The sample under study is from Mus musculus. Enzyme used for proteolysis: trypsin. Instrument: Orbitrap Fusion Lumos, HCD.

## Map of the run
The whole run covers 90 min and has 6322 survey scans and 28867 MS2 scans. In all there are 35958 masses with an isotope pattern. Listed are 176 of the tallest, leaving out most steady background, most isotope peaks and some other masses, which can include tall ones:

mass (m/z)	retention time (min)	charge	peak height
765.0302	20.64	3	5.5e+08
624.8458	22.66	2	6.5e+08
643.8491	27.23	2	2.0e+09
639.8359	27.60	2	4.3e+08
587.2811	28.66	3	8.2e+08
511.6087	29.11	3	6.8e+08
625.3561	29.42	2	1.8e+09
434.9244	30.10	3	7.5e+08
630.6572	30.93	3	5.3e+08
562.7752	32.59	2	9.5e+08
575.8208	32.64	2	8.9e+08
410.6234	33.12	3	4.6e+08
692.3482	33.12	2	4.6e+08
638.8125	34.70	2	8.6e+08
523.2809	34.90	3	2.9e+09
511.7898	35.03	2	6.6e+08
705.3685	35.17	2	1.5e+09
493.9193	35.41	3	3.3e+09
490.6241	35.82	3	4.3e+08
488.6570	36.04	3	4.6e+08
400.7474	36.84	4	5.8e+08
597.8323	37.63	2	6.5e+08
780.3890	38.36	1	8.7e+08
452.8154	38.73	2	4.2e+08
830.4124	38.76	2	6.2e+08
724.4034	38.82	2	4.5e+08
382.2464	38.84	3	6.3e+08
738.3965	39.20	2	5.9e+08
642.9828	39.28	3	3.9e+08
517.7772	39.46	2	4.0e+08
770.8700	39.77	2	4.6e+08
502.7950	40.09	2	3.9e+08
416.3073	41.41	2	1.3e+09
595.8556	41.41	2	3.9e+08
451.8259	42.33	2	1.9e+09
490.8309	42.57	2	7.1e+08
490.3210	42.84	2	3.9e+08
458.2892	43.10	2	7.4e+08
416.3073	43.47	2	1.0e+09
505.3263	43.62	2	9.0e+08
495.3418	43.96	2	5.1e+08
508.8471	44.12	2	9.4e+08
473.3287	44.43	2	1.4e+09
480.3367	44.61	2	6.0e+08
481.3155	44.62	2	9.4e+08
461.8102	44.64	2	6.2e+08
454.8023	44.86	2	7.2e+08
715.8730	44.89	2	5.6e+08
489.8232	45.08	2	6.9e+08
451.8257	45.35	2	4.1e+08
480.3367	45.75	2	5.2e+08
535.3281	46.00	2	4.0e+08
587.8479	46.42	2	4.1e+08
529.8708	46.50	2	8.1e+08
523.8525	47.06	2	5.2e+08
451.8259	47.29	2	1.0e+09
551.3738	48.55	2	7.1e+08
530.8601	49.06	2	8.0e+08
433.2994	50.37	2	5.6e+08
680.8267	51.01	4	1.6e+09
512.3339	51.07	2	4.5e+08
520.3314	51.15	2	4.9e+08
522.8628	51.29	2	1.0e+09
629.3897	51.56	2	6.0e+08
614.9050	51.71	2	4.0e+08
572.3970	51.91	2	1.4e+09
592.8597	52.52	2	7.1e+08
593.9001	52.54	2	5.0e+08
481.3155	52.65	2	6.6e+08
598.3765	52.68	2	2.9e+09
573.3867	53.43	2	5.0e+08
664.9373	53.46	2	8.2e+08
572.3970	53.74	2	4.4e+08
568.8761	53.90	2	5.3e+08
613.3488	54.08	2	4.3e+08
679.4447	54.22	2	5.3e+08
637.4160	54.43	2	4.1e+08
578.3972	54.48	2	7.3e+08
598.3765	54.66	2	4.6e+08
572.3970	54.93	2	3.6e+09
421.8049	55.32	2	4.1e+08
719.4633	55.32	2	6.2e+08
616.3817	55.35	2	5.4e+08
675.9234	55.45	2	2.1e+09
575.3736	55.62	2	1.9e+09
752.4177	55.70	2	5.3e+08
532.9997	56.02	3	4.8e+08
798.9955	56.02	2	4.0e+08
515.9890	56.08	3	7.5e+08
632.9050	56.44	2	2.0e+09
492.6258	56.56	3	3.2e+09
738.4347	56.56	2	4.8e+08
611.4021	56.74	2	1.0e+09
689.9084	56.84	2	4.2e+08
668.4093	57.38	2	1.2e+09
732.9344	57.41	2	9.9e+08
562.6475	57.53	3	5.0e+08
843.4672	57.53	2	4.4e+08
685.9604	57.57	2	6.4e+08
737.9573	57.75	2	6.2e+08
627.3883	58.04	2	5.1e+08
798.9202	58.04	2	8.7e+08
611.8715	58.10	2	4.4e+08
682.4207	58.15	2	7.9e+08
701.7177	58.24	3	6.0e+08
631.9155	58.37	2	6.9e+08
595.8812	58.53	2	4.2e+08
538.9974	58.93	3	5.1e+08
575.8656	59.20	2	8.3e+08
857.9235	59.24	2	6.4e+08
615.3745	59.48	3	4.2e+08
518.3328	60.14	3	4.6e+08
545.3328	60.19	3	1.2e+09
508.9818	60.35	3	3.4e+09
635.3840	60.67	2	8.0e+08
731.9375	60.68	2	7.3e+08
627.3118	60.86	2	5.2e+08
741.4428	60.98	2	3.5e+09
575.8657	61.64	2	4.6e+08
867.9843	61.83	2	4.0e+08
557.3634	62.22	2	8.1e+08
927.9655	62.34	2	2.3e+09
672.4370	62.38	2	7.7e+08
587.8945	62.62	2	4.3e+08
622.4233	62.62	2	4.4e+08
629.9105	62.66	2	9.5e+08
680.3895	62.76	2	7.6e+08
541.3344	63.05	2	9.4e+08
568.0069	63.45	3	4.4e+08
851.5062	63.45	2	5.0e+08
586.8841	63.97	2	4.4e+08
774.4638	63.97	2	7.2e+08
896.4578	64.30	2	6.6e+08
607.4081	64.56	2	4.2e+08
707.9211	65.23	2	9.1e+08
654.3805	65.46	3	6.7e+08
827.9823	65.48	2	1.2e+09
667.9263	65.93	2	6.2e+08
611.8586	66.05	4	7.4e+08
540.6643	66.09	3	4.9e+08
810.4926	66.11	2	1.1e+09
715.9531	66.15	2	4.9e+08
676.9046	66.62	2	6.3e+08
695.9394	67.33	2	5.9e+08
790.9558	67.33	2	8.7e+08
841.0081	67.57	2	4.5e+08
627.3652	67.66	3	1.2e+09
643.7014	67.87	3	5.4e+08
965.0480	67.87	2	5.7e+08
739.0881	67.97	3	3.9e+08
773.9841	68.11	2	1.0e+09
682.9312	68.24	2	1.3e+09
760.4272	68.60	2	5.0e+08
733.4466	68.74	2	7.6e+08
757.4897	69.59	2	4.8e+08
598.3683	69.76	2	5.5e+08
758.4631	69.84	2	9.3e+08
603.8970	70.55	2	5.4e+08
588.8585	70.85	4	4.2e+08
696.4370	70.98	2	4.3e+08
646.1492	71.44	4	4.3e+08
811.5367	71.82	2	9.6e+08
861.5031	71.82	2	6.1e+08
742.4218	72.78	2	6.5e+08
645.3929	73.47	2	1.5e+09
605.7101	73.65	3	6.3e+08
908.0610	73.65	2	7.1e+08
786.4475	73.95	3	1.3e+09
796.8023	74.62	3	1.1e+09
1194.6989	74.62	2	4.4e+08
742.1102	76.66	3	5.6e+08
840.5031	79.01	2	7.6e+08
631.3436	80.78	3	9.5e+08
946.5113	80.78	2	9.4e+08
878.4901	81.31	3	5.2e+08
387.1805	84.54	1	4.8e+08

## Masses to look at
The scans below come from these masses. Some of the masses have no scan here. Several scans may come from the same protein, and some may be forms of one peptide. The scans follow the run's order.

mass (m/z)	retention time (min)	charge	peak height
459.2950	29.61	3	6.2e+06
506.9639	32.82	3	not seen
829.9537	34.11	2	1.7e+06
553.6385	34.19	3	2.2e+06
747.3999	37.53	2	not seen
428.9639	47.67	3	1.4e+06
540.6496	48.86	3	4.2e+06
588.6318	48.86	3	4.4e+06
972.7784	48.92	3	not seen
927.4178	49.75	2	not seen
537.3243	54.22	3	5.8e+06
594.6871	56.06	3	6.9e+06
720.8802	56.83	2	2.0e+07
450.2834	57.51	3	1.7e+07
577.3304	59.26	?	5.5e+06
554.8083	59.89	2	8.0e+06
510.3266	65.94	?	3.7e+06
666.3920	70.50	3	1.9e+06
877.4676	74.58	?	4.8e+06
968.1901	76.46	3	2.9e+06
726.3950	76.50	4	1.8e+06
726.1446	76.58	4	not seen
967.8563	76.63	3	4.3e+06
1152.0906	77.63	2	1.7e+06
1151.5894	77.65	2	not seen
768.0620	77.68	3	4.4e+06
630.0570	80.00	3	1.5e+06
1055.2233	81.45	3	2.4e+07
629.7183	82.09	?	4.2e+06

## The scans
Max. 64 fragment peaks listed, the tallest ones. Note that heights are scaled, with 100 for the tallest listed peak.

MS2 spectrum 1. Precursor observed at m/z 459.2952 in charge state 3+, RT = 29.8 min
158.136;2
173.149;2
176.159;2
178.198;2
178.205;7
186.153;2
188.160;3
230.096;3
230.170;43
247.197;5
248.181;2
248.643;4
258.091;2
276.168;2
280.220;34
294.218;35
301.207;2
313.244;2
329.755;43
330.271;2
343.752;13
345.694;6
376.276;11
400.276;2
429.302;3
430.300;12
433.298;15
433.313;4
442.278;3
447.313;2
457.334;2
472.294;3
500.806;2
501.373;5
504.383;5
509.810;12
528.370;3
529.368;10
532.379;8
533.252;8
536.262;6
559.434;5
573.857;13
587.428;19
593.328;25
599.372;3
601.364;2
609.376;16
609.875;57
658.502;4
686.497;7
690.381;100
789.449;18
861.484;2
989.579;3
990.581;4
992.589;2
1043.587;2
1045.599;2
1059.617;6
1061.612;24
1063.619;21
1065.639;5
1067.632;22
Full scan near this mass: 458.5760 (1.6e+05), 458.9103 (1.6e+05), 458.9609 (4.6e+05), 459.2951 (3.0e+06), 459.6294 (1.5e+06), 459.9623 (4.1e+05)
Peak labels: none made
Top hit: unidentified

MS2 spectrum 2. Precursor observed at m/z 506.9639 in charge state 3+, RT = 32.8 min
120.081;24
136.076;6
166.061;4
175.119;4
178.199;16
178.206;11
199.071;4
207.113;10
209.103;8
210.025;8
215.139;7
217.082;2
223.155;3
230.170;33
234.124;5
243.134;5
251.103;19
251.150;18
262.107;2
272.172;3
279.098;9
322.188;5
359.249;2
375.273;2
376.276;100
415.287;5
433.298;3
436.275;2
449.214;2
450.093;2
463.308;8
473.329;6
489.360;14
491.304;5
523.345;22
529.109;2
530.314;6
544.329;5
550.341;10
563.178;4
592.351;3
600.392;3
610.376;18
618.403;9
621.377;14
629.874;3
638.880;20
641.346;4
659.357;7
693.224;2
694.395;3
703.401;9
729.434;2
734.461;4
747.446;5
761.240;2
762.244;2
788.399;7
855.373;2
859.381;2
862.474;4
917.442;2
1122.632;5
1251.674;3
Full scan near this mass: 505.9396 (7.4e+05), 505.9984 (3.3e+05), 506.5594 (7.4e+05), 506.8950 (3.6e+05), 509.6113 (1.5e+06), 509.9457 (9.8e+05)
Peak labels: y1 +K[+229.1629] 376.28, y2 +I 489.36, y3 +E 618.40, y4 +E 747.45, y5 +D 862.47, y7++ +GK[+229.1629] 638.88, y8++ +E 703.40, b2 +IE 243.13, y1-NH3 359.25, y3-H2O 600.39, y4-H2O 729.43, y7-H2O++ 629.87, y8-H2O++ 694.40, a2 215.14, internal-GK[+229.1629]D 530.31, internal-EGK[+229.1629] 544.33, internal-EGK[+229.1629]D 659.36, intact tag 230.17
Top hit: IEGK[+229.1629]DEEIK[+229.1629]
Confidence: confident, 99%
Could also be: nothing close

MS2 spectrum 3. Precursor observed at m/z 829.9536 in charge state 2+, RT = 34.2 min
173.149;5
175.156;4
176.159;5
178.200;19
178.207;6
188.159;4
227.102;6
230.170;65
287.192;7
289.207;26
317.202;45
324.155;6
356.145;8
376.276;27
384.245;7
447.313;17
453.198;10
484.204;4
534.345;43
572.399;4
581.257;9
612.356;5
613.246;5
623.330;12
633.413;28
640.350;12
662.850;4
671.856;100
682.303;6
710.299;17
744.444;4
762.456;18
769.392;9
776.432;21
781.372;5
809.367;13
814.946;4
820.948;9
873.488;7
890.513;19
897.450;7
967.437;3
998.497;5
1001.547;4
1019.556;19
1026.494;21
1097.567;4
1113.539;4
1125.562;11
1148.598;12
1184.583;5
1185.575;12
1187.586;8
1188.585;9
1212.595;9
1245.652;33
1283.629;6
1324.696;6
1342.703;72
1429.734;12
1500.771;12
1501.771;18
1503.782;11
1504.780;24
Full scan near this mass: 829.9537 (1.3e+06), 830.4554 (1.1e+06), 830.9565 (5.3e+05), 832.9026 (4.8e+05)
Peak labels: y1 +K[+229.1629] 376.28, y2 +A 447.31, y3 +S 534.35, y4 +V 633.41, y5 +E 762.46, y6 +Q 890.51, y7 +E 1019.56, y8 +E 1148.60, y9 +P 1245.65, y9++ 623.33, y10 +P 1342.70, y10++ 671.86, b1 +[+229.1629]-S 317.20, b4 +PPE 640.35, b5 +E 769.39, b6 +Q 897.45, b7 +E 1026.49, b8 +V 1125.56, b9 +S 1212.60, b10 +A 1283.63, y5-H2O 744.44, y6-NH3 873.49, y7-H2O 1001.55, y10-H2O 1324.70, y10-H2O++ 662.85, a1 289.21, a4 612.36, a7 998.50, a8 1097.57, precursor-H2O++ 820.95, internal-PE 227.10, internal-PPE 324.16, internal-PEE 356.15, internal-PPEE 453.20, internal-PEEQ 484.20, internal-PPEEQ 581.26, internal-PEEQE 613.25, internal-PPEEQE 710.30, intact tag 230.17
Top hit: [+229.1629]-SPPEEQEVSAK[+229.1629]
Confidence: confident, 99%
Could also be: nothing close

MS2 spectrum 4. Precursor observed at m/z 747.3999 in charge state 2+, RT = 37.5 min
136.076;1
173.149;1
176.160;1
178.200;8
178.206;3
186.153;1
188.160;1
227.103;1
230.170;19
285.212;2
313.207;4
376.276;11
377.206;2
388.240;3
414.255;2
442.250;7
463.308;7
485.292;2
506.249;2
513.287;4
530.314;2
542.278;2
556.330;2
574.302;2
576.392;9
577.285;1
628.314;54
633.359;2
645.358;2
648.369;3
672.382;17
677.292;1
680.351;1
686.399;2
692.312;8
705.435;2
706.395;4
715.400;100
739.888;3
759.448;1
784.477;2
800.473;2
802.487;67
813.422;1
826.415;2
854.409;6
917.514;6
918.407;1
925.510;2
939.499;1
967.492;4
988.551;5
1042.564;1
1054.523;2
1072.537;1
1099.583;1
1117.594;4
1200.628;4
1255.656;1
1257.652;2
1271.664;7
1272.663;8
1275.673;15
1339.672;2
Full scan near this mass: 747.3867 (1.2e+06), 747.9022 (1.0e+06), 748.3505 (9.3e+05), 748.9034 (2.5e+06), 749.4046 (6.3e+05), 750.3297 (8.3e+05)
Peak labels: y1 +K[+229.1629] 376.28, y2 +S 463.31, y3 +L 576.39, y4 +E 705.44, y5 +P 802.49, y6 +D 917.51, y7 +A 988.55, y8 +E 1117.59, b1 +[+229.1629]-M[+15.9949] 377.21, b2 +E 506.25, b3 +A 577.29, b4 +D 692.31, b6 +PE 918.41, y5-H2O 784.48, y8-H2O 1099.58, b2-CH4SO 442.25, b3-CH4SO 513.29, b4-CH4SO 628.31, b6-CH4SO 854.41, b7-CH4SO 967.49, b8-CH4SO 1054.52, precursor-CH4SO++ 715.40, intact tag 230.17
Top hit: [+229.1629]-M[+15.9949]EADPELSK[+229.1629]
Confidence: confident, 99%
Could also be: nothing close

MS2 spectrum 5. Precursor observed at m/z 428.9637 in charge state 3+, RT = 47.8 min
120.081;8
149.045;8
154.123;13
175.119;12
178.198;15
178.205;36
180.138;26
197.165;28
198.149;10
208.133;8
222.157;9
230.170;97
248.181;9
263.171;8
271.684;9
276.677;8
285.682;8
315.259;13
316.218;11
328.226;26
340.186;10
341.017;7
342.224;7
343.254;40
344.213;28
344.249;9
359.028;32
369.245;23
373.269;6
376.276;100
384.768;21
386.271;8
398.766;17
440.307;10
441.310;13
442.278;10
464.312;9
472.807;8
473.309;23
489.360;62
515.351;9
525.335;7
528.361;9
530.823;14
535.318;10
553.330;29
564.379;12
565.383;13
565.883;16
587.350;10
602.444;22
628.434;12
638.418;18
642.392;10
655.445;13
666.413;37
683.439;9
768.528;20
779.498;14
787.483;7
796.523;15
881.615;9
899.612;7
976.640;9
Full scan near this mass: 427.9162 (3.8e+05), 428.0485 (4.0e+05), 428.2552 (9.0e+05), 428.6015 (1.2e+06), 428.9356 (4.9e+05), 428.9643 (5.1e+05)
Peak labels: y1 +K[+229.1629] 376.28, y2 +I 489.36, y3 +L 602.44, y6 +PSL 899.61, b1 +[+229.1629]-R 386.27, b3++ +PS 285.68, b4 +L 683.44, b4++ 342.22, b5 +L 796.52, b5++ 398.77, b3-NH3 553.33, b3-H2O++ 276.68, b4-NH3 666.41, b5-NH3 779.50, a4 655.45, a5 768.53, intact tag 230.17
Top hit: [+229.1629]-RPSLLIK[+229.1629]
Confidence: probable, 95%
Could also be: nothing close

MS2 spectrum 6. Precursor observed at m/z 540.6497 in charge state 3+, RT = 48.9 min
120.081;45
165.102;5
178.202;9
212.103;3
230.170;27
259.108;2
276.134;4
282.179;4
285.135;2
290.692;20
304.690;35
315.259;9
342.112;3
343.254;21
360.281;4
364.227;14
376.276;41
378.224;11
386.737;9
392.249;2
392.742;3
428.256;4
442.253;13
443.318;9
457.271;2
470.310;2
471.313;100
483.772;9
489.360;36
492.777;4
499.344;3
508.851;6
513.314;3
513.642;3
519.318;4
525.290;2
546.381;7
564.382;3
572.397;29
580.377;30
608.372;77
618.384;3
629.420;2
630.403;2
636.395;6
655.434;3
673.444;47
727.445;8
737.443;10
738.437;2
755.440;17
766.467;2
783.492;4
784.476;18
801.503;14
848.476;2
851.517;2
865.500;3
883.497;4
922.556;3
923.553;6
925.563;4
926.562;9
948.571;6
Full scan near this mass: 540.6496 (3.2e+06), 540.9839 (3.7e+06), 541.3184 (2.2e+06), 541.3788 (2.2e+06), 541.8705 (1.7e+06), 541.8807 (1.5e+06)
Peak labels: y1 +K[+229.1629] 376.28, y2 +L 489.36, y3 +M[+15.9949] 636.40, y4 +T 737.44, y5 +Q 865.50, b1 +[+229.1629]-L 343.25, b2 +Q 471.31, b3 +H 608.37, b3++ 304.69, b4 +F 755.44, b4++ 378.22, b5 +Q 883.50, b5++ 442.25, b6++ +T 492.78, y3-CH4SO 572.40, y3-H2O 618.38, y4-CH4SO 673.44, y5-CH4SO 801.50, y5-NH3 848.48, y6-CH4SO 948.57, b6-H2O++ 483.77, a1 315.26, a2 443.32, a3 580.38, a4 727.45, precursor-CH4SO+++ 519.32, internal-FQ 276.13, internal-HF 285.14, imm(F) 120.08, intact tag 230.17
Top hit: [+229.1629]-LQHFQTM[+15.9949]LK[+229.1629]
Confidence: confident, 99%
Could also be: nothing close

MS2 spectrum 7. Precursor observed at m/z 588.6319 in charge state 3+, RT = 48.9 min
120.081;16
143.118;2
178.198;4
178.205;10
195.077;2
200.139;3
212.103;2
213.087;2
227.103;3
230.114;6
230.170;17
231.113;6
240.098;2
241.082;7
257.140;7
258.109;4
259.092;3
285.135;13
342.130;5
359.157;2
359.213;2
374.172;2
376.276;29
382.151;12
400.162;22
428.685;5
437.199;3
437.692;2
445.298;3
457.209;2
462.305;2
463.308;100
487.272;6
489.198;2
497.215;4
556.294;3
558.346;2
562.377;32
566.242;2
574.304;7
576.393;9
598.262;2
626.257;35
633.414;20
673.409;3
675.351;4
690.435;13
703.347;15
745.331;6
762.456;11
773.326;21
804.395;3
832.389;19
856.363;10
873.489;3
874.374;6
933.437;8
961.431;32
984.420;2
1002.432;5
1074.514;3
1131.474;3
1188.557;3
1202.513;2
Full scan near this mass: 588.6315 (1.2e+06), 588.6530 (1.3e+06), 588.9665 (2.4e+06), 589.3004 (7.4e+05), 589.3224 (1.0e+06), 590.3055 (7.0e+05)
Peak labels: y1 +K[+229.1629] 376.28, y2 +S 463.31, y3 +V 562.38, y4 +A 633.41, y5 +E 762.46, b2 +HF 285.14, b3 +D 400.16, b4 +P 497.22, b5 +E 626.26, b6 +F 773.33, b7 +T 874.37, b7++ 437.69, b8 +Q 1002.43, b9 +E 1131.47, b9++ 566.24, b10 +A 1202.51, y2-H2O 445.30, y6-NH3 873.49, b3-H2O 382.15, b7-H2O 856.36, b7-H2O++ 428.69, b8-H2O 984.42, a2 257.14, a5 598.26, a6 745.33, internal-TQ-H2O 212.10, internal-DP 213.09, internal-PE 227.10, internal-TQ 230.11, internal-QE-H2O 240.10, internal-QE 258.11, internal-DPE 342.13, internal-TQE 359.16, internal-PEF 374.17, internal-FDPE 489.20, imm(F) 120.08, intact tag 230.17
Top hit: HFDPEFTQEAVSK[+229.1629]
Confidence: confident, 99%
Could also be: nothing close

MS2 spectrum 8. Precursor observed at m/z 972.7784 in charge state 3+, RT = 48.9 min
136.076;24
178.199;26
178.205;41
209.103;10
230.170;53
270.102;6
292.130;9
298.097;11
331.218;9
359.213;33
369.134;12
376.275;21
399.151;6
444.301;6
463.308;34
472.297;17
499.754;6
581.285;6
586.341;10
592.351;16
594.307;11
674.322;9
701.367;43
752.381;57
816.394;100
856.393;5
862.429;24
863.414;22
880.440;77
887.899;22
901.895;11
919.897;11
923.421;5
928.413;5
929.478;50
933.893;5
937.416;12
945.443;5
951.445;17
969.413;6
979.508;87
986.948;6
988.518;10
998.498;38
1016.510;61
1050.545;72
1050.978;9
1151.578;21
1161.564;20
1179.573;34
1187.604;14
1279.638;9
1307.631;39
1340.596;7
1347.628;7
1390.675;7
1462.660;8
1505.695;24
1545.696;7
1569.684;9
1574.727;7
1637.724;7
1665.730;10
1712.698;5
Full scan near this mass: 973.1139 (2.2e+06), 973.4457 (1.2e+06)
Peak labels: y1 +K[+229.1629] 376.28, y2 +S 463.31, y3 +E 592.35, y4 +C[+57.0215] 752.38, y5 +Q 880.44, y6 +V 979.51, y7 +A 1050.55, y8 +H 1187.60, y8++ 594.31, y9 +C[+57.0215] 1347.63, y9++ 674.32, y10 +D 1462.66, y15++ 1050.98, b1 +[+229.1629]-E 359.21, b2 +I 472.30, b3 +N 586.34, b4 +D 701.37, b5 +D 816.39, b6 +L 929.48, b7 +S 1016.51, b8 +Y 1179.57, b9 +Q 1307.63, b11 +M[+15.9949]D 1569.68, b13++ +C[+57.0215]H 933.89, b14++ +A 969.41, y5-H2O 862.43, y5-NH3 863.41, y11-CH4SO 1545.70, b7-H2O 998.50, b8-H2O 1161.56, b10-CH4SO 1390.68, b11-CH4SO 1505.70, b12-CH4SO 1665.73, b12-NH3 1712.70, a1 331.22, a2 444.30, a7 988.52, a8 1151.58, a9 1279.64, precursor-CH4SO+++ 951.45, internal-HA 209.10, internal-C[+57.0215]H-CO 270.10, internal-YQ 292.13, internal-C[+57.0215]H 298.10, internal-C[+57.0215]HA 369.13, imm(Y) 136.08, intact tag 230.17
Top hit: [+229.1629]-EINDDLSYQM[+15.9949]DC[+57.0215]HAVQC[+57.0215]ESK[+229.1629]
Confidence: confident, 99%
Could also be: nothing close

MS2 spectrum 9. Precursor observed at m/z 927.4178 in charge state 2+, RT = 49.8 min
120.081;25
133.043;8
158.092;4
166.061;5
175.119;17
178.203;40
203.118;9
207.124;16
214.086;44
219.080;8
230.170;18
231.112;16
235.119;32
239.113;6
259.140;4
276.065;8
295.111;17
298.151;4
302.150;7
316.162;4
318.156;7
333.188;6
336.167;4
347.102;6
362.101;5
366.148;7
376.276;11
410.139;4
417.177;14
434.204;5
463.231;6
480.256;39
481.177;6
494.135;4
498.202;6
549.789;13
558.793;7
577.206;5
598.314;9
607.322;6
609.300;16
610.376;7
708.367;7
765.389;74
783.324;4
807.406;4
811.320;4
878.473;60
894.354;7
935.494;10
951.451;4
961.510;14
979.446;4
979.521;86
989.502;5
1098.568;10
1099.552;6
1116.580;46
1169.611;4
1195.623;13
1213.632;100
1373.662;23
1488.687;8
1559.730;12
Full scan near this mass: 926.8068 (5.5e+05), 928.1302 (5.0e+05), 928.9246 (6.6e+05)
Peak labels: y1 +R 175.12, y3 +GT 333.19, y4 +F 480.26, y5 +E 609.30, y6 +V 708.37, y7 +G 765.39, y8 +I 878.47, y9 +T 979.52, y10 +H 1116.58, y10++ 558.79, y11 +P 1213.63, y11++ 607.32, y12 +C[+57.0215] 1373.66, y13 +D 1488.69, y14 +A 1559.73, b2 +FM[+15.9949] 295.11, b3 +A 366.15, b4 +D 481.18, y1-NH3 158.09, y2-NH3 259.14, y3-NH3 316.16, y4-NH3 463.23, y9-H2O 961.51, y10-H2O 1098.57, y10-NH3 1099.55, y10-H2O++ 549.79, y11-H2O 1195.62, y11-H2O++ 598.31, b2-CH4SO 231.11, b3-CH4SO 302.15, b4-CH4SO 417.18, b5-CH4SO 577.21, b7-CH4SO 811.32, internal-PH-CO 207.12, internal-M[+15.9949]A 219.08, internal-PH 235.12, internal-HT 239.11, internal-DC[+57.0215] 276.07, internal-PHT-H2O 318.16, internal-PHT 336.17, internal-ADC[+57.0215] 347.10, internal-M[+15.9949]ADC[+57.0215] 494.14, imm(F) 120.08, imm(C(cam)) 133.04
Top hit: FM[+15.9949]ADC[+57.0215]PHTIGVEFGTR
Confidence: confident, 99%
Could also be: nothing close

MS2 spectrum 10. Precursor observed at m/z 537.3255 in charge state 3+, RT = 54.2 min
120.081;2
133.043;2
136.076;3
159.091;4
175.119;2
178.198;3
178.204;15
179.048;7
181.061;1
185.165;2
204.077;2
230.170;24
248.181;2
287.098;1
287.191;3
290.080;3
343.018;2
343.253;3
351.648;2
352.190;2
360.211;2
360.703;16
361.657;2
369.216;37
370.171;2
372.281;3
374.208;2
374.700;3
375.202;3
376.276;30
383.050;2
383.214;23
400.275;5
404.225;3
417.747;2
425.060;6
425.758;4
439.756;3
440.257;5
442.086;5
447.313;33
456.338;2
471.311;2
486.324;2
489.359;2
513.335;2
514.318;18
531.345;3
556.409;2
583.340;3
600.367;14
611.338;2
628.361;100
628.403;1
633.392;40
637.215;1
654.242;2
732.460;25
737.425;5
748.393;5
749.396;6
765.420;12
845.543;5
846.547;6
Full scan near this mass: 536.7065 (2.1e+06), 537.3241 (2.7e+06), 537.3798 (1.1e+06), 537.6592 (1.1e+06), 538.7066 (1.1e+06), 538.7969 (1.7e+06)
Peak labels: y1 +K[+229.1629] 376.28, y2 +A 447.31, y3 +W 633.39, y4 +V 732.46, y5 +L 845.54, b1 +[+229.1629]-G 287.19, b2 +L 400.28, b3 +N 514.32, b4 +N 628.36, b5 +H 765.42, b5++ 383.21, b6++ +L 439.76, b4-NH3 611.34, b5-NH3 748.39, b5-H2O++ 374.21, b5-NH3++ 374.70, a2 372.28, a3 486.32, a4 600.37, a5 737.43, imm(W) 159.09, intact tag 230.17
Top hit: [+229.1629]-GLNNHLVWAK[+229.1629]
Confidence: confident, 99%
Could also be: nothing close

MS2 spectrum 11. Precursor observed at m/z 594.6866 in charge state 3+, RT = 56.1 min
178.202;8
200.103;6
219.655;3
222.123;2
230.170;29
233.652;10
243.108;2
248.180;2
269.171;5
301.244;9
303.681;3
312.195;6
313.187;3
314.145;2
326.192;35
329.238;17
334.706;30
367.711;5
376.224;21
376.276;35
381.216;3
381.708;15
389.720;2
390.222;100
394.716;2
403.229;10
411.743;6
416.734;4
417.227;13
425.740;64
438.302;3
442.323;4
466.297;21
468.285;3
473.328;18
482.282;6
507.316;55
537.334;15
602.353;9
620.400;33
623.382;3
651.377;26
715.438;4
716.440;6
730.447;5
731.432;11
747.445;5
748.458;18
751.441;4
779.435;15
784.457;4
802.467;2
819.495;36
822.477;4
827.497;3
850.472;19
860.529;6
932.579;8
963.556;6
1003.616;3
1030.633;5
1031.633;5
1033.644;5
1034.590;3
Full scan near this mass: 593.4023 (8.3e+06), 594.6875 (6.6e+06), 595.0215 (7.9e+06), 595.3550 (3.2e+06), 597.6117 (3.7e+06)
Peak labels: y1 +K[+229.1629] 376.28, y2 +M 507.32, y3 +L 620.40, y4 +Q 748.46, y5 +A 819.50, y6 +I 932.58, y7 +A 1003.62, b1 +[+229.1629]-V 329.24, b2 +H 466.30, b2++ 233.65, b3 +A 537.33, b3++ 269.17, b4 +N 651.38, b4++ 326.19, b5 +Q 779.44, b5++ 390.22, b6 +A 850.47, b6++ 425.74, b7 +I 963.56, b7++ 482.28, b8 +A 1034.59, y4-H2O 730.45, y4-NH3 731.43, y5-NH3 802.47, b5-H2O++ 381.22, b5-NH3++ 381.71, b6-H2O++ 416.73, b6-NH3++ 417.23, a1 301.24, a2 438.30, a4 623.38, a5 751.44, a6 822.48, internal-QA 200.10, internal-NQ 243.11, internal-QAI 313.19, internal-ANQ 314.15, intact tag 230.17
Top hit: [+229.1629]-VHANQAIAQLMK[+229.1629]
Confidence: confident, 99%
Could also be: nothing close

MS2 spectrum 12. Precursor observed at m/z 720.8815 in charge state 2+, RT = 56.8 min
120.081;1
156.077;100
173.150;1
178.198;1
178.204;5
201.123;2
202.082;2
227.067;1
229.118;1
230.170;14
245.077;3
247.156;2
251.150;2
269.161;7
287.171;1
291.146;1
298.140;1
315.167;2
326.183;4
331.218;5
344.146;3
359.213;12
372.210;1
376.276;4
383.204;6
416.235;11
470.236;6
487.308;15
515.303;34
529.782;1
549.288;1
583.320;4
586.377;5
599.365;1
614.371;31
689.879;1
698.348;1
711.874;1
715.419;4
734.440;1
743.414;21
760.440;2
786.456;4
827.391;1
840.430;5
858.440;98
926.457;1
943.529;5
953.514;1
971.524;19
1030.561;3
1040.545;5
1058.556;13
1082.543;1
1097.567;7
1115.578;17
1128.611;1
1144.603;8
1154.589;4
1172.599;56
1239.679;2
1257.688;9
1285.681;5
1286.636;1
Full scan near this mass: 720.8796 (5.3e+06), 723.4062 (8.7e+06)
Peak labels: y1 +H 156.08, y2 +I 269.16, y3 +G 326.18, y4 +G 383.20, y5 +S 470.24, y6 +L 583.32, y7 +D 698.35, y8 +E 827.39, y9 +V 926.46, y11 +GV 1082.54, b1 +[+229.1629]-E 359.21, b2 +G 416.24, b3 +V 515.30, b4 +V 614.37, b5 +E 743.41, b6 +D 858.44, b7 +L 971.52, b8 +S 1058.56, b9 +G 1115.58, b10 +G 1172.60, b11 +I 1285.68, y2-H2O 251.15, b6-H2O 840.43, b7-H2O 953.51, b8-H2O 1040.55, b9-H2O 1097.57, b10-H2O 1154.59, a1 331.22, a3 487.31, a4 586.38, a5 715.42, a7 943.53, a8 1030.56, a10 1144.60, a11 1257.69, precursor-H2O++ 711.87, internal-LS 201.12, internal-SGG 202.08, internal-ED-H2O 227.07, internal-VE 229.12, internal-ED 245.08, internal-LSGG 315.17, internal-VED 344.15, intact tag 230.17
Top hit: [+229.1629]-EGVVEDLSGGIH
Confidence: confident, 99%
Could also be: nothing close

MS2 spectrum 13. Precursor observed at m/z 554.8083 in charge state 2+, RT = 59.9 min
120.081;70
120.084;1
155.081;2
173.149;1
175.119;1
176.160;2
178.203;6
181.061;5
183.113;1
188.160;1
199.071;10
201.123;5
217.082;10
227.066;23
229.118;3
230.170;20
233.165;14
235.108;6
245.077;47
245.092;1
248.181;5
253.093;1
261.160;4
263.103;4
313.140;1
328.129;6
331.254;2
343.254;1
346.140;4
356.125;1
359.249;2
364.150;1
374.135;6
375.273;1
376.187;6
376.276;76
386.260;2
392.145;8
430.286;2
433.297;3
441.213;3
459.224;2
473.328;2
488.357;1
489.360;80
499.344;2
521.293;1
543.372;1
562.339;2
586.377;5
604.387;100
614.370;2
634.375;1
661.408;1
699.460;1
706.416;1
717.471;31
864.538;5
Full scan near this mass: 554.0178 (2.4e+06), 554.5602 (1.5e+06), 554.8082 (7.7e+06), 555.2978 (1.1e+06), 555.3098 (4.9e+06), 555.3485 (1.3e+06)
Peak labels: y1 +K[+229.1629] 376.28, y2 +I 489.36, y3 +D 604.39, y4 +L 717.47, y5 +F 864.54, b2 +ED 245.08, b3 +F 392.15, y1-NH3 359.25, y3-H2O 586.38, y4-H2O 699.46, b2-H2O 227.07, b3-H2O 374.14, a2 217.08, a3 364.15, internal-LD-CO 201.12, internal-LD 229.12, internal-FL-CO 233.17, internal-DF-CO 235.11, internal-FL 261.16, internal-DF 263.10, internal-DFL 376.19, imm(F) 120.08, intact tag 230.17
Top hit: EDFLDIK[+229.1629]
Confidence: confident, 98%
Could also be: nothing close

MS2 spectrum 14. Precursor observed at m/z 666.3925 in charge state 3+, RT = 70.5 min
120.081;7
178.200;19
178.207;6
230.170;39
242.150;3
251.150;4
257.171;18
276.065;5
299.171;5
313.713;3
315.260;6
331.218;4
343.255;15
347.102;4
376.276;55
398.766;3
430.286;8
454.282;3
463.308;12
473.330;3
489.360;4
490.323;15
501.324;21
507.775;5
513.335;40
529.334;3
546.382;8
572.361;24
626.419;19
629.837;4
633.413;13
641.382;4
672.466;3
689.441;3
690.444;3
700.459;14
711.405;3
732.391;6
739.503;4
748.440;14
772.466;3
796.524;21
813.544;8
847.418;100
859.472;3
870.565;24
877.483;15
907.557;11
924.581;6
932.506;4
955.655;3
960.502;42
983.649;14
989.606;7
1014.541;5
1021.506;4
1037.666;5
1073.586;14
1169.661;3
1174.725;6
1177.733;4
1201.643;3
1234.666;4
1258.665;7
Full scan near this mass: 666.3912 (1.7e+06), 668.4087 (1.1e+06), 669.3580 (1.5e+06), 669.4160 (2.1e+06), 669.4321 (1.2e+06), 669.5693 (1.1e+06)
Peak labels: y1 +K[+229.1629] 376.28, y2 +H 513.34, y2++ 257.17, y3 +L 626.42, y3++ 313.71, y4 +L 739.50, y5 +G 796.52, y5++ 398.77, y6 +Q 924.58, y7 +L 1037.67, b1 +[+229.1629]-T 331.22, b2 +V 430.29, b3 +A 501.32, b4 +A 572.36, b5 +C[+57.0215] 732.39, b6 +D 847.42, b7 +L 960.50, b8 +L 1073.59, b9 +Q 1201.64, b10 +G 1258.67, y6-NH3 907.56, y6-NH3++ 454.28, a3 473.33, a7 932.51, internal-LQ 242.15, internal-LH 251.15, internal-C[+57.0215]D 276.07, internal-LQG 299.17, internal-AC[+57.0215]D 347.10, intact tag 230.17
Top hit: [+229.1629]-TVAAC[+57.0215]DLLQGLLHK[+229.1629]
Confidence: confident, 99%
Could also be: nothing close

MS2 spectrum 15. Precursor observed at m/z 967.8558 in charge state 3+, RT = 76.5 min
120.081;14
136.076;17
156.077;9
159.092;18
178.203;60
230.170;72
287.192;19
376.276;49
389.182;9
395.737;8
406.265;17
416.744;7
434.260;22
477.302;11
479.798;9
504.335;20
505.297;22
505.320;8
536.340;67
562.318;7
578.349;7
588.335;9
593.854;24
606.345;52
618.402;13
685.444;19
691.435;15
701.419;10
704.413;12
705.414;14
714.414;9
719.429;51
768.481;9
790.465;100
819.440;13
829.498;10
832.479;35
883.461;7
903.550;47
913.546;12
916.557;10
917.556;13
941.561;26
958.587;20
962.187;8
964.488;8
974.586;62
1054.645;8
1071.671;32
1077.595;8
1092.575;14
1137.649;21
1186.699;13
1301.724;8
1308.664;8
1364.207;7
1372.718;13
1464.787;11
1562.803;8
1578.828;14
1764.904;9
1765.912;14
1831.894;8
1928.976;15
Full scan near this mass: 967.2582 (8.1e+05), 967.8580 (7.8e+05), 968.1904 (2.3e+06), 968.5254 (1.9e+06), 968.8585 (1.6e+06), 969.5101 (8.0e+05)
Peak labels: y1 +K[+229.1629] 376.28, y2 +E 505.32, y3 +L 618.40, y6 +PSR 958.59, y6++ 479.80, y7 +L 1071.67, y7++ 536.34, y8 +D 1186.70, y8++ 593.85, y9 +D 1301.72, y10 +Y 1464.79, y11 +N 1578.83, y12 +W 1764.90, y13++ +Y 964.49, b1 +[+229.1629]-G 287.19, b2 +F 434.26, b3 +A 505.30, b4 +T 606.35, b5 +L 719.43, b6 +A 790.47, b7 +L 903.55, b8 +A 974.59, b9 +Y 1137.65, y6-NH3 941.56, y7-NH3 1054.65, b4-H2O 588.34, b5-H2O 701.42, a2 406.27, a3 477.30, a4 578.35, a5 691.44, precursor-NH3+++ 962.19, imm(F) 120.08, imm(Y) 136.08, imm(W) 159.09, intact tag 230.17, y12 isotope 1765.91
Top hit: [+229.1629]-GFATLALAYWNYDDLPSRLEK[+229.1629]
Confidence: confident, 99%
Could also be: nothing close
Likely co-fragmented peptide: [+229.1629]-LTLQM[+15.9949]PYQLFIGGEFVDAEGAK[+229.1629] [z=3] - y3 504.34, b4 685.44, y5 704.41, y6 819.44, b5 832.48, y11 1308.66

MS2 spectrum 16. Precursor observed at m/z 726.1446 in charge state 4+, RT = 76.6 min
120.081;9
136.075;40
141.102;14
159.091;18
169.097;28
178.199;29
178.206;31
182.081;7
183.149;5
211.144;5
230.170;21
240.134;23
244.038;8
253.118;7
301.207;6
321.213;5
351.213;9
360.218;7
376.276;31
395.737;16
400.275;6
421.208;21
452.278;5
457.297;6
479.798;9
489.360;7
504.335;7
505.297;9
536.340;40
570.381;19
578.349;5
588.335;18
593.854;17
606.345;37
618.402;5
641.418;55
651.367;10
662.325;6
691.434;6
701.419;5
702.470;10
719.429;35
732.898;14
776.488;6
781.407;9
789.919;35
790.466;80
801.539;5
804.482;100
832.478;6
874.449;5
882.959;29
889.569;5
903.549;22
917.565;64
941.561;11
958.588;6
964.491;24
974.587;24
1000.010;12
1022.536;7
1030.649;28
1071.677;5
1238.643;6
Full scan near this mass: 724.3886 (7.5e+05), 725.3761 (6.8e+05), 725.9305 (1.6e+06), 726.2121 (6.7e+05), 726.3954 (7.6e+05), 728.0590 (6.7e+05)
The same neutral mass as scan 15, in a different charge state and at about the same time. The peaks in common include scan 15's y1, y3, y6, y6++, y7, y7++, y8++ and y13++.
Peak labels: y1 +K[+229.1629] 376.28, y3 +LE 618.40, y6 +PSR 958.59, y6++ 479.80, y7 +L 1071.68, y7++ 536.34, y8++ +D 593.85, y9++ +D 651.37, y10++ +Y 732.90, y11++ +N 789.92, y12++ +W 882.96, y13++ +Y 964.49, y14++ +A 1000.01, b3 +[+229.1629]-GFA 505.30, b4 +T 606.35, b5 +L 719.43, b6 +A 790.47, b7 +L 903.55, b8 +A 974.59, y6-NH3 941.56, y11-NH3++ 781.41, y12-NH3++ 874.45, b4-H2O 588.34, b5-H2O 701.42, a4 578.35, a5 691.43, internal-LP-CO 183.15, internal-LP 211.14, imm(F) 120.08, imm(Y) 136.08, imm(W) 159.09, intact tag 230.17
Top hit: [+229.1629]-GFATLALAYWNYDDLPSRLEK[+229.1629]
Confidence: confident, 99%
Could also be: nothing close

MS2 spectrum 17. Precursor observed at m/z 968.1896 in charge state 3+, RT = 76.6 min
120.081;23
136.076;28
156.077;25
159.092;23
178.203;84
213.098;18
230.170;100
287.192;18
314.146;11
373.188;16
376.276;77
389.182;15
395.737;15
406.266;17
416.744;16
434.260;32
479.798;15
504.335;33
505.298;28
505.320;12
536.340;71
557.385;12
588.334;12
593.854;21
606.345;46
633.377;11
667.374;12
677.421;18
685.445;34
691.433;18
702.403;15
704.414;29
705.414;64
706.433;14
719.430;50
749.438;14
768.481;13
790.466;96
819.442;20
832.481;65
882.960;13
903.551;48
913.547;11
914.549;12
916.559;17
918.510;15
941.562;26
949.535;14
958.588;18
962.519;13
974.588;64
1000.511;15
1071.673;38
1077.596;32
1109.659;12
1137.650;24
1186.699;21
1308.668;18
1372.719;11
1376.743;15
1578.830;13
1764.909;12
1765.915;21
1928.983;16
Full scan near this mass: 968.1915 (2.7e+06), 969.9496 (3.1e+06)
Peak labels: y1 +K[+229.1629] 376.28, y2 +E 505.32, y6 958.59, y6++ 479.80, y7 +L 1071.67, y7++ 536.34, y8 +D 1186.70, y8++ 593.85, y11 +NYD 1578.83, y12 +W 1764.91, y12++ 882.96, b1 +[+229.1629]-G 287.19, b2 +F 434.26, b3 +A 505.30, b4 +T 606.35, b5 +L 719.43, b6 +A 790.47, b7 +L 903.55, b8 +A 974.59, b9 +Y 1137.65, y6-NH3 941.56, b4-H2O 588.33, a2 406.27, a5 691.43, a9 1109.66, imm(F) 120.08, imm(Y) 136.08, imm(W) 159.09, intact tag 230.17, y12 isotope 1765.92
Top hit: [+229.1629]-GFATLALAYWNYDDLPSRLEK[+229.1629] picked at isotope +1
Confidence: confident, 99%
Could also be: nothing close

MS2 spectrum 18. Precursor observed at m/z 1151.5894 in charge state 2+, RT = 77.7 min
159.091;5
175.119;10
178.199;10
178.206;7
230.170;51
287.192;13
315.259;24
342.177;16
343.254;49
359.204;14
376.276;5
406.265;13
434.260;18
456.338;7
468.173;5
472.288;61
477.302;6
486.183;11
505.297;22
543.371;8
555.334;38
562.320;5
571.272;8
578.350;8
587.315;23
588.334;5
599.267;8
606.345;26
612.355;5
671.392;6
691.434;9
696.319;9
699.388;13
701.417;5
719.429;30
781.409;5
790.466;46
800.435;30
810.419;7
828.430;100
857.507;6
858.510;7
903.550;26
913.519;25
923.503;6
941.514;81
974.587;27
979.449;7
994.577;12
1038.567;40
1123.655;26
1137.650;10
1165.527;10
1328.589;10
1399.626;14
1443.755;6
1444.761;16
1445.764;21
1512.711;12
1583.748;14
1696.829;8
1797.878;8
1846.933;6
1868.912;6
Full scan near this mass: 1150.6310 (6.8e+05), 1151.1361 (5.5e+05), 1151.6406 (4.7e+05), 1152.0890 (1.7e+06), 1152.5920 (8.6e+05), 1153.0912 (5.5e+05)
Relative to scan 15, the neutral mass is about 599.38 Da lighter. The peaks in common include that scan's b2, b3, b4, b5, b6, b7, b8 and b9. Shifted by that mass: that scan's y6 to 359.20 (y3 here), y7 to 472.29 (y4 here), y8 to 587.32 (y5 here), y11 to 979.45 (y8 here), y12 to 1165.53 (y9 here).
Peak labels: y1 +R 175.12, y3 +PS 359.20, y4 +L 472.29, y5 +D 587.32, y8 +NYD 979.45, y9 +W 1165.53, y10 +Y 1328.59, y11 +A 1399.63, y12 +L 1512.71, y13 +A 1583.75, y14 +L 1696.83, y15 +T 1797.88, y16 +A 1868.91, b1 +[+229.1629]-G 287.19, b2 +F 434.26, b3 +A 505.30, b4 +T 606.35, b5 +L 719.43, b6 +A 790.47, b7 +L 903.55, b8 +A 974.59, b9 +Y 1137.65, y3-NH3 342.18, b4-H2O 588.33, b5-H2O 701.42, a2 406.27, a3 477.30, a4 578.35, a5 691.43, imm(W) 159.09, intact tag 230.17
Top hit: [+229.1629]-GFATLALAYWNYDDLPSR
Confidence: confident, 99%
Could also be: nothing close

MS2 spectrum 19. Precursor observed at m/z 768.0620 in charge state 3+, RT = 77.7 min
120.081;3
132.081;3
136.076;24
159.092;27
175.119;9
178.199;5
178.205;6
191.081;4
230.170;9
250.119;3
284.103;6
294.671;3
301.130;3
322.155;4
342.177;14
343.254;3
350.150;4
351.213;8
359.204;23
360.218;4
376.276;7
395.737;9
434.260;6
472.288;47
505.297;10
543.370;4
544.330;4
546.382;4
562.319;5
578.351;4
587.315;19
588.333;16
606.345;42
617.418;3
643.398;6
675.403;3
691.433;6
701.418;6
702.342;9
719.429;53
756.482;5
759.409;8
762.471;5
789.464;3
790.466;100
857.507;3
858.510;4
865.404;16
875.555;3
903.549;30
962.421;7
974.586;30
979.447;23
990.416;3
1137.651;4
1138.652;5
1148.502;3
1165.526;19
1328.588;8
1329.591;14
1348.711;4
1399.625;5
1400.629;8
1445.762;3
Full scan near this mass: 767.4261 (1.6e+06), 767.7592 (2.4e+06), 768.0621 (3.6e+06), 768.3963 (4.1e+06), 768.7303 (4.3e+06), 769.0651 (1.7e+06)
The same neutral mass as scan 18, in a different charge state and at about the same time. Recurring here: that scan's y1, y3, y4, y5, y8, y9, y10 and y11.
Peak labels: y1 +R 175.12, y3 +PS 359.20, y4 +L 472.29, y5 +D 587.32, y6 +D 702.34, y7 +Y 865.40, y8 +N 979.45, y9 +W 1165.53, y10 +Y 1328.59, y11 +A 1399.63, b2 +[+229.1629]-GF 434.26, b3 +A 505.30, b4 +T 606.35, b5 +L 719.43, b6 +A 790.47, b7 +L 903.55, b8 +A 974.59, b9 +Y 1137.65, y3-NH3 342.18, y8-NH3 962.42, y9-NH3 1148.50, b4-H2O 588.33, b5-H2O 701.42, a4 578.35, a5 691.43, a6 762.47, a7 875.56, internal-WN 301.13, internal-YW-CO 322.16, internal-YW 350.15, imm(F) 120.08, imm(Y) 136.08, imm(W) 159.09, intact tag 230.17, b9 isotope 1138.65, y10 isotope 1329.59, y11 isotope 1400.63
Top hit: [+229.1629]-GFATLALAYWNYDDLPSR
Confidence: confident, 99%
Could also be: nothing close

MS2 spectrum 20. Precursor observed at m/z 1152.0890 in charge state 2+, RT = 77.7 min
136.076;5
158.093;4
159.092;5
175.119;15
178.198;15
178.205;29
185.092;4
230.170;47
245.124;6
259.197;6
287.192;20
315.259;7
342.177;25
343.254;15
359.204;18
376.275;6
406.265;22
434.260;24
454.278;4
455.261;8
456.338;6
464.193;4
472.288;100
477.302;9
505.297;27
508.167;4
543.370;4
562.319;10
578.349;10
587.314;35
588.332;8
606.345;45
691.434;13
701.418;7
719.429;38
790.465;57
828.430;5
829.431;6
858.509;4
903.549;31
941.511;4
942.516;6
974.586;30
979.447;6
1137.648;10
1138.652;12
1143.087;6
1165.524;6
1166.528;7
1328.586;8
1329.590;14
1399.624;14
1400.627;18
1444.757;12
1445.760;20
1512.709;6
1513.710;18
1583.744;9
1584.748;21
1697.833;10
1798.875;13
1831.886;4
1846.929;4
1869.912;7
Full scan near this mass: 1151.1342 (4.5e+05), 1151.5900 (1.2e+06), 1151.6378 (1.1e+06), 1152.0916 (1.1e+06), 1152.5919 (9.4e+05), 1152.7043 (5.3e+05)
Peak labels: y1 +R 175.12, y3 +PS 359.20, y4 +L 472.29, y5 +D 587.31, y8 +NYD 979.45, y9 +W 1165.52, y10 +Y 1328.59, y11 +A 1399.62, y12 +L 1512.71, y13 +A 1583.74, b1 +[+229.1629]-G 287.19, b2 +F 434.26, b3 +A 505.30, b4 +T 606.35, b5 +L 719.43, b6 +A 790.47, b7 +L 903.55, b8 +A 974.59, b9 +Y 1137.65, y1-NH3 158.09, y2-NH3 245.12, y3-NH3 342.18, y4-H2O 454.28, y4-NH3 455.26, b4-H2O 588.33, b5-H2O 701.42, a1 259.20, a2 406.27, a3 477.30, a4 578.35, a5 691.43, internal-PS 185.09, internal-YWN 464.19, internal-NYDD 508.17, imm(Y) 136.08, imm(W) 159.09, intact tag 230.17, b9 isotope 1138.65, y9 isotope 1166.53, y10 isotope 1329.59, y11 isotope 1400.63, y12 isotope 1513.71, y13 isotope 1584.75
Top hit: [+229.1629]-GFATLALAYWNYDDLPSR picked at isotope +1
Confidence: confident, 99%
Could also be: nothing close

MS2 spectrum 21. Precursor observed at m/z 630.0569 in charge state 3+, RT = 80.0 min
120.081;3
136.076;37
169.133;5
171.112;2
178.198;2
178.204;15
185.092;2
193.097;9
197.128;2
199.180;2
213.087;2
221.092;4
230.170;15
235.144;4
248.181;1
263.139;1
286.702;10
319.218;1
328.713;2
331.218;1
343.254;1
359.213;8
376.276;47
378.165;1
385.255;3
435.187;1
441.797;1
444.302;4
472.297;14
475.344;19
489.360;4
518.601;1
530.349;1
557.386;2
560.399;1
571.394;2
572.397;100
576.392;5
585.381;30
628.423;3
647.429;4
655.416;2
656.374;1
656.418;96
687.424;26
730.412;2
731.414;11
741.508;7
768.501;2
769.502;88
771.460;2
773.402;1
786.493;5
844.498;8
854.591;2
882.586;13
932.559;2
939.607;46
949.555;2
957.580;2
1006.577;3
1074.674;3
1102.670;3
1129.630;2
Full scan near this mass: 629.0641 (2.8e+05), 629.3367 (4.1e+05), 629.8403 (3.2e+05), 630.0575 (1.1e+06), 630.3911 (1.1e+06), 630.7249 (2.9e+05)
Peak labels: y1 +K[+229.1629] 376.28, y2 +V 475.34, y3 +P 572.40, y3++ 286.70, y4 +D 687.42, y5 +V 786.49, y6 +Y 949.56, y7 +G 1006.58, b1 +[+229.1629]-E 359.21, b2 +I 472.30, b3 +L 585.38, b4 +A 656.42, b5 +L 769.50, b6 +I 882.59, b7 +G 939.61, b8 +Y 1102.67, a1 331.22, a2 444.30, a3 557.39, a4 628.42, a5 741.51, a6 854.59, a8 1074.67, internal-PV-CO 169.13, internal-IG 171.11, internal-DP-CO 185.09, internal-GY-CO 193.10, internal-PV 197.13, internal-DP 213.09, internal-GY 221.09, internal-YV-CO 235.14, internal-YV 263.14, internal-YVD 378.17, internal-GYVD 435.19, imm(Y) 136.08, intact tag 230.17
Top hit: [+229.1629]-EILALIGYVDPVK[+229.1629]
Confidence: confident, 99%
Could also be: nothing close

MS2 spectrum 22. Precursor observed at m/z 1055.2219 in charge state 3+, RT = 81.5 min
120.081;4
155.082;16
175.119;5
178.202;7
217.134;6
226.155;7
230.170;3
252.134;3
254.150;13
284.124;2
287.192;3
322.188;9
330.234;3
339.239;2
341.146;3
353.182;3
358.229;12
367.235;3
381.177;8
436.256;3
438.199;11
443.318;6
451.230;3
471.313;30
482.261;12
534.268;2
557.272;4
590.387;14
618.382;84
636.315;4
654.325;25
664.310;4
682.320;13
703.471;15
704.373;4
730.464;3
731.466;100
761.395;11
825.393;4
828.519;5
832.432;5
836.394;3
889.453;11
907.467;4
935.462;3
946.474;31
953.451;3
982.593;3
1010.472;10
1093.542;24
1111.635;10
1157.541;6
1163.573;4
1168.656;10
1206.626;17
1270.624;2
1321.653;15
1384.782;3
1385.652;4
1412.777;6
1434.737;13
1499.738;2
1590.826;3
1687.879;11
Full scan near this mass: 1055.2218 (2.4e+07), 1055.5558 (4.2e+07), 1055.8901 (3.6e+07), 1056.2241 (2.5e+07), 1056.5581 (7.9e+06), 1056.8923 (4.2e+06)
Peak labels: y1 +R 175.12, y2 +F 322.19, y3 +E 451.23, y7 825.39, y9 +GA 953.45, y10 +G 1010.47, y11 +F 1157.54, y12 +L 1270.62, y13 +D 1385.65, b1 +[+229.1629]-G 287.19, b2 +A 358.23, b3 +L 471.31, b4 +F 618.38, b5 +L 731.47, b6 +P 828.52, b8 +PG 982.59, b9 +E 1111.64, b10 +G 1168.66, b12 +PF 1412.78, y4-CH4SO 534.27, y6-CH4SO 704.37, y7-CH4SO 761.40, y8-CH4SO 832.43, y9-CH4SO 889.45, y10-CH4SO 946.47, y11-CH4SO 1093.54, y12-CH4SO 1206.63, y13-CH4SO 1321.65, y14-CH4SO 1434.74, y16-CH4SO 1590.83, y17-CH4SO 1687.88, a2 330.23, a3 443.32, a4 590.39, a5 703.47, a12 1384.78, internal-PG 155.08, internal-PPG 252.13, internal-PGV 254.15, internal-PGE 284.12, internal-PGEG 341.15, internal-PGVI 367.24, internal-PPGE 381.18, internal-PPGEG 438.20, internal-PGVID 482.26, imm(F) 120.08, intact tag 230.17
Top hit: [+229.1629]-GALFLPPGEGPFPGVIDLFGGAGGLM[+15.9949]EFR
Confidence: confident, 99%
Could also be: nothing close

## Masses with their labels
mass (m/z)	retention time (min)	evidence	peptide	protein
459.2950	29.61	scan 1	not assigned	-
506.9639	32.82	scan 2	IEGK[+229.1629]DEEIK[+229.1629]	Luzp1
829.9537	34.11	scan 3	[+229.1629]-SPPEEQEVSAK[+229.1629]	Pnpla8
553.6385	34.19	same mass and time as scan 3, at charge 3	[+229.1629]-SPPEEQEVSAK[+229.1629]	Pnpla8
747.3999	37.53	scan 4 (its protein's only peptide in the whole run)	[+229.1629]-M[+15.9949]EADPELSK[+229.1629]	Snrnp200 (rests on one peptide)
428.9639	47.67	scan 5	[+229.1629]-RPSLLIK[+229.1629]	St3gal5
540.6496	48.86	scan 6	[+229.1629]-LQHFQTM[+15.9949]LK[+229.1629]	Pid1
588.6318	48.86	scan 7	HFDPEFTQEAVSK[+229.1629]	Sgk2
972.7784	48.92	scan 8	[+229.1629]-EINDDLSYQM[+15.9949]DC[+57.0215]HAVQC[+57.0215]ESK[+229.1629]	Pid1
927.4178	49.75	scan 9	FM[+15.9949]ADC[+57.0215]PHTIGVEFGTR	Rab14
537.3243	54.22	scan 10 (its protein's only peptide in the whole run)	[+229.1629]-GLNNHLVWAK[+229.1629]	Paics (rests on one peptide)
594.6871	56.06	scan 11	[+229.1629]-VHANQAIAQLMK[+229.1629]	Baat
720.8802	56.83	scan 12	[+229.1629]-EGVVEDLSGGIH	St3gal5
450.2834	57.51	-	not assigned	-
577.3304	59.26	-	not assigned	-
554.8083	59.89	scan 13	EDFLDIK[+229.1629]	Sgk2
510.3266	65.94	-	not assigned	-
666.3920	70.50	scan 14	[+229.1629]-TVAAC[+57.0215]DLLQGLLHK[+229.1629]	Sgk2
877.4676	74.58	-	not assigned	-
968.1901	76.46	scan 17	[+229.1629]-GFATLALAYWNYDDLPSRLEK[+229.1629] picked at isotope +1	Baat
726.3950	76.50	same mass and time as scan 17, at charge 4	[+229.1629]-GFATLALAYWNYDDLPSRLEK[+229.1629] picked at isotope +1	Baat
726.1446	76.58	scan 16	[+229.1629]-GFATLALAYWNYDDLPSRLEK[+229.1629]	Baat
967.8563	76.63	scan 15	[+229.1629]-GFATLALAYWNYDDLPSRLEK[+229.1629]	Baat
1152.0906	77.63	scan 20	[+229.1629]-GFATLALAYWNYDDLPSR picked at isotope +1	Baat
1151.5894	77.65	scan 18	[+229.1629]-GFATLALAYWNYDDLPSR	Baat
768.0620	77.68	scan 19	[+229.1629]-GFATLALAYWNYDDLPSR	Baat
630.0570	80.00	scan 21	[+229.1629]-EILALIGYVDPVK[+229.1629]	Pnpla8
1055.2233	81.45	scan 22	[+229.1629]-GALFLPPGEGPFPGVIDLFGGAGGLM[+15.9949]EFR	Baat
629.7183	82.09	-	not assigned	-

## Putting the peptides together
- Scans 3 and 21: 2 peptides of Calcium-independent phospholipase A2-gamma (Pnpla8, Q8K1N1). These scans cover residues 313-323 and 420-432 of its 776 residues.
- Scans 5 and 12: 2 peptides of Lactosylceramide alpha-2,3-sialyltransferase (St3gal5, O88829). These scans cover residues 58-64 and 403-414 of its 414 residues.
- Scans 6 and 8: 2 peptides of PTB-containing, cubilin and LRP1-interacting protein (Pid1, Q3UBG2). These scans cover residues 9-17 and 153-172 of its 217 residues.
- Scans 7, 13 and 14: 3 peptides of Serine/threonine-protein kinase Sgk2 (Sgk2, Q9QZS5). These scans cover residues 258-271, 281-287 and 321-333 of its 367 residues.
- Scans 11, 15, 16, 17, 18, 19, 20 and 22: 4 peptides of Bile acid-CoA:amino acid N-acyltransferase (Baat, Q91X34). These scans cover residues 149-177, 185-205 and 335-346 of its 420 residues.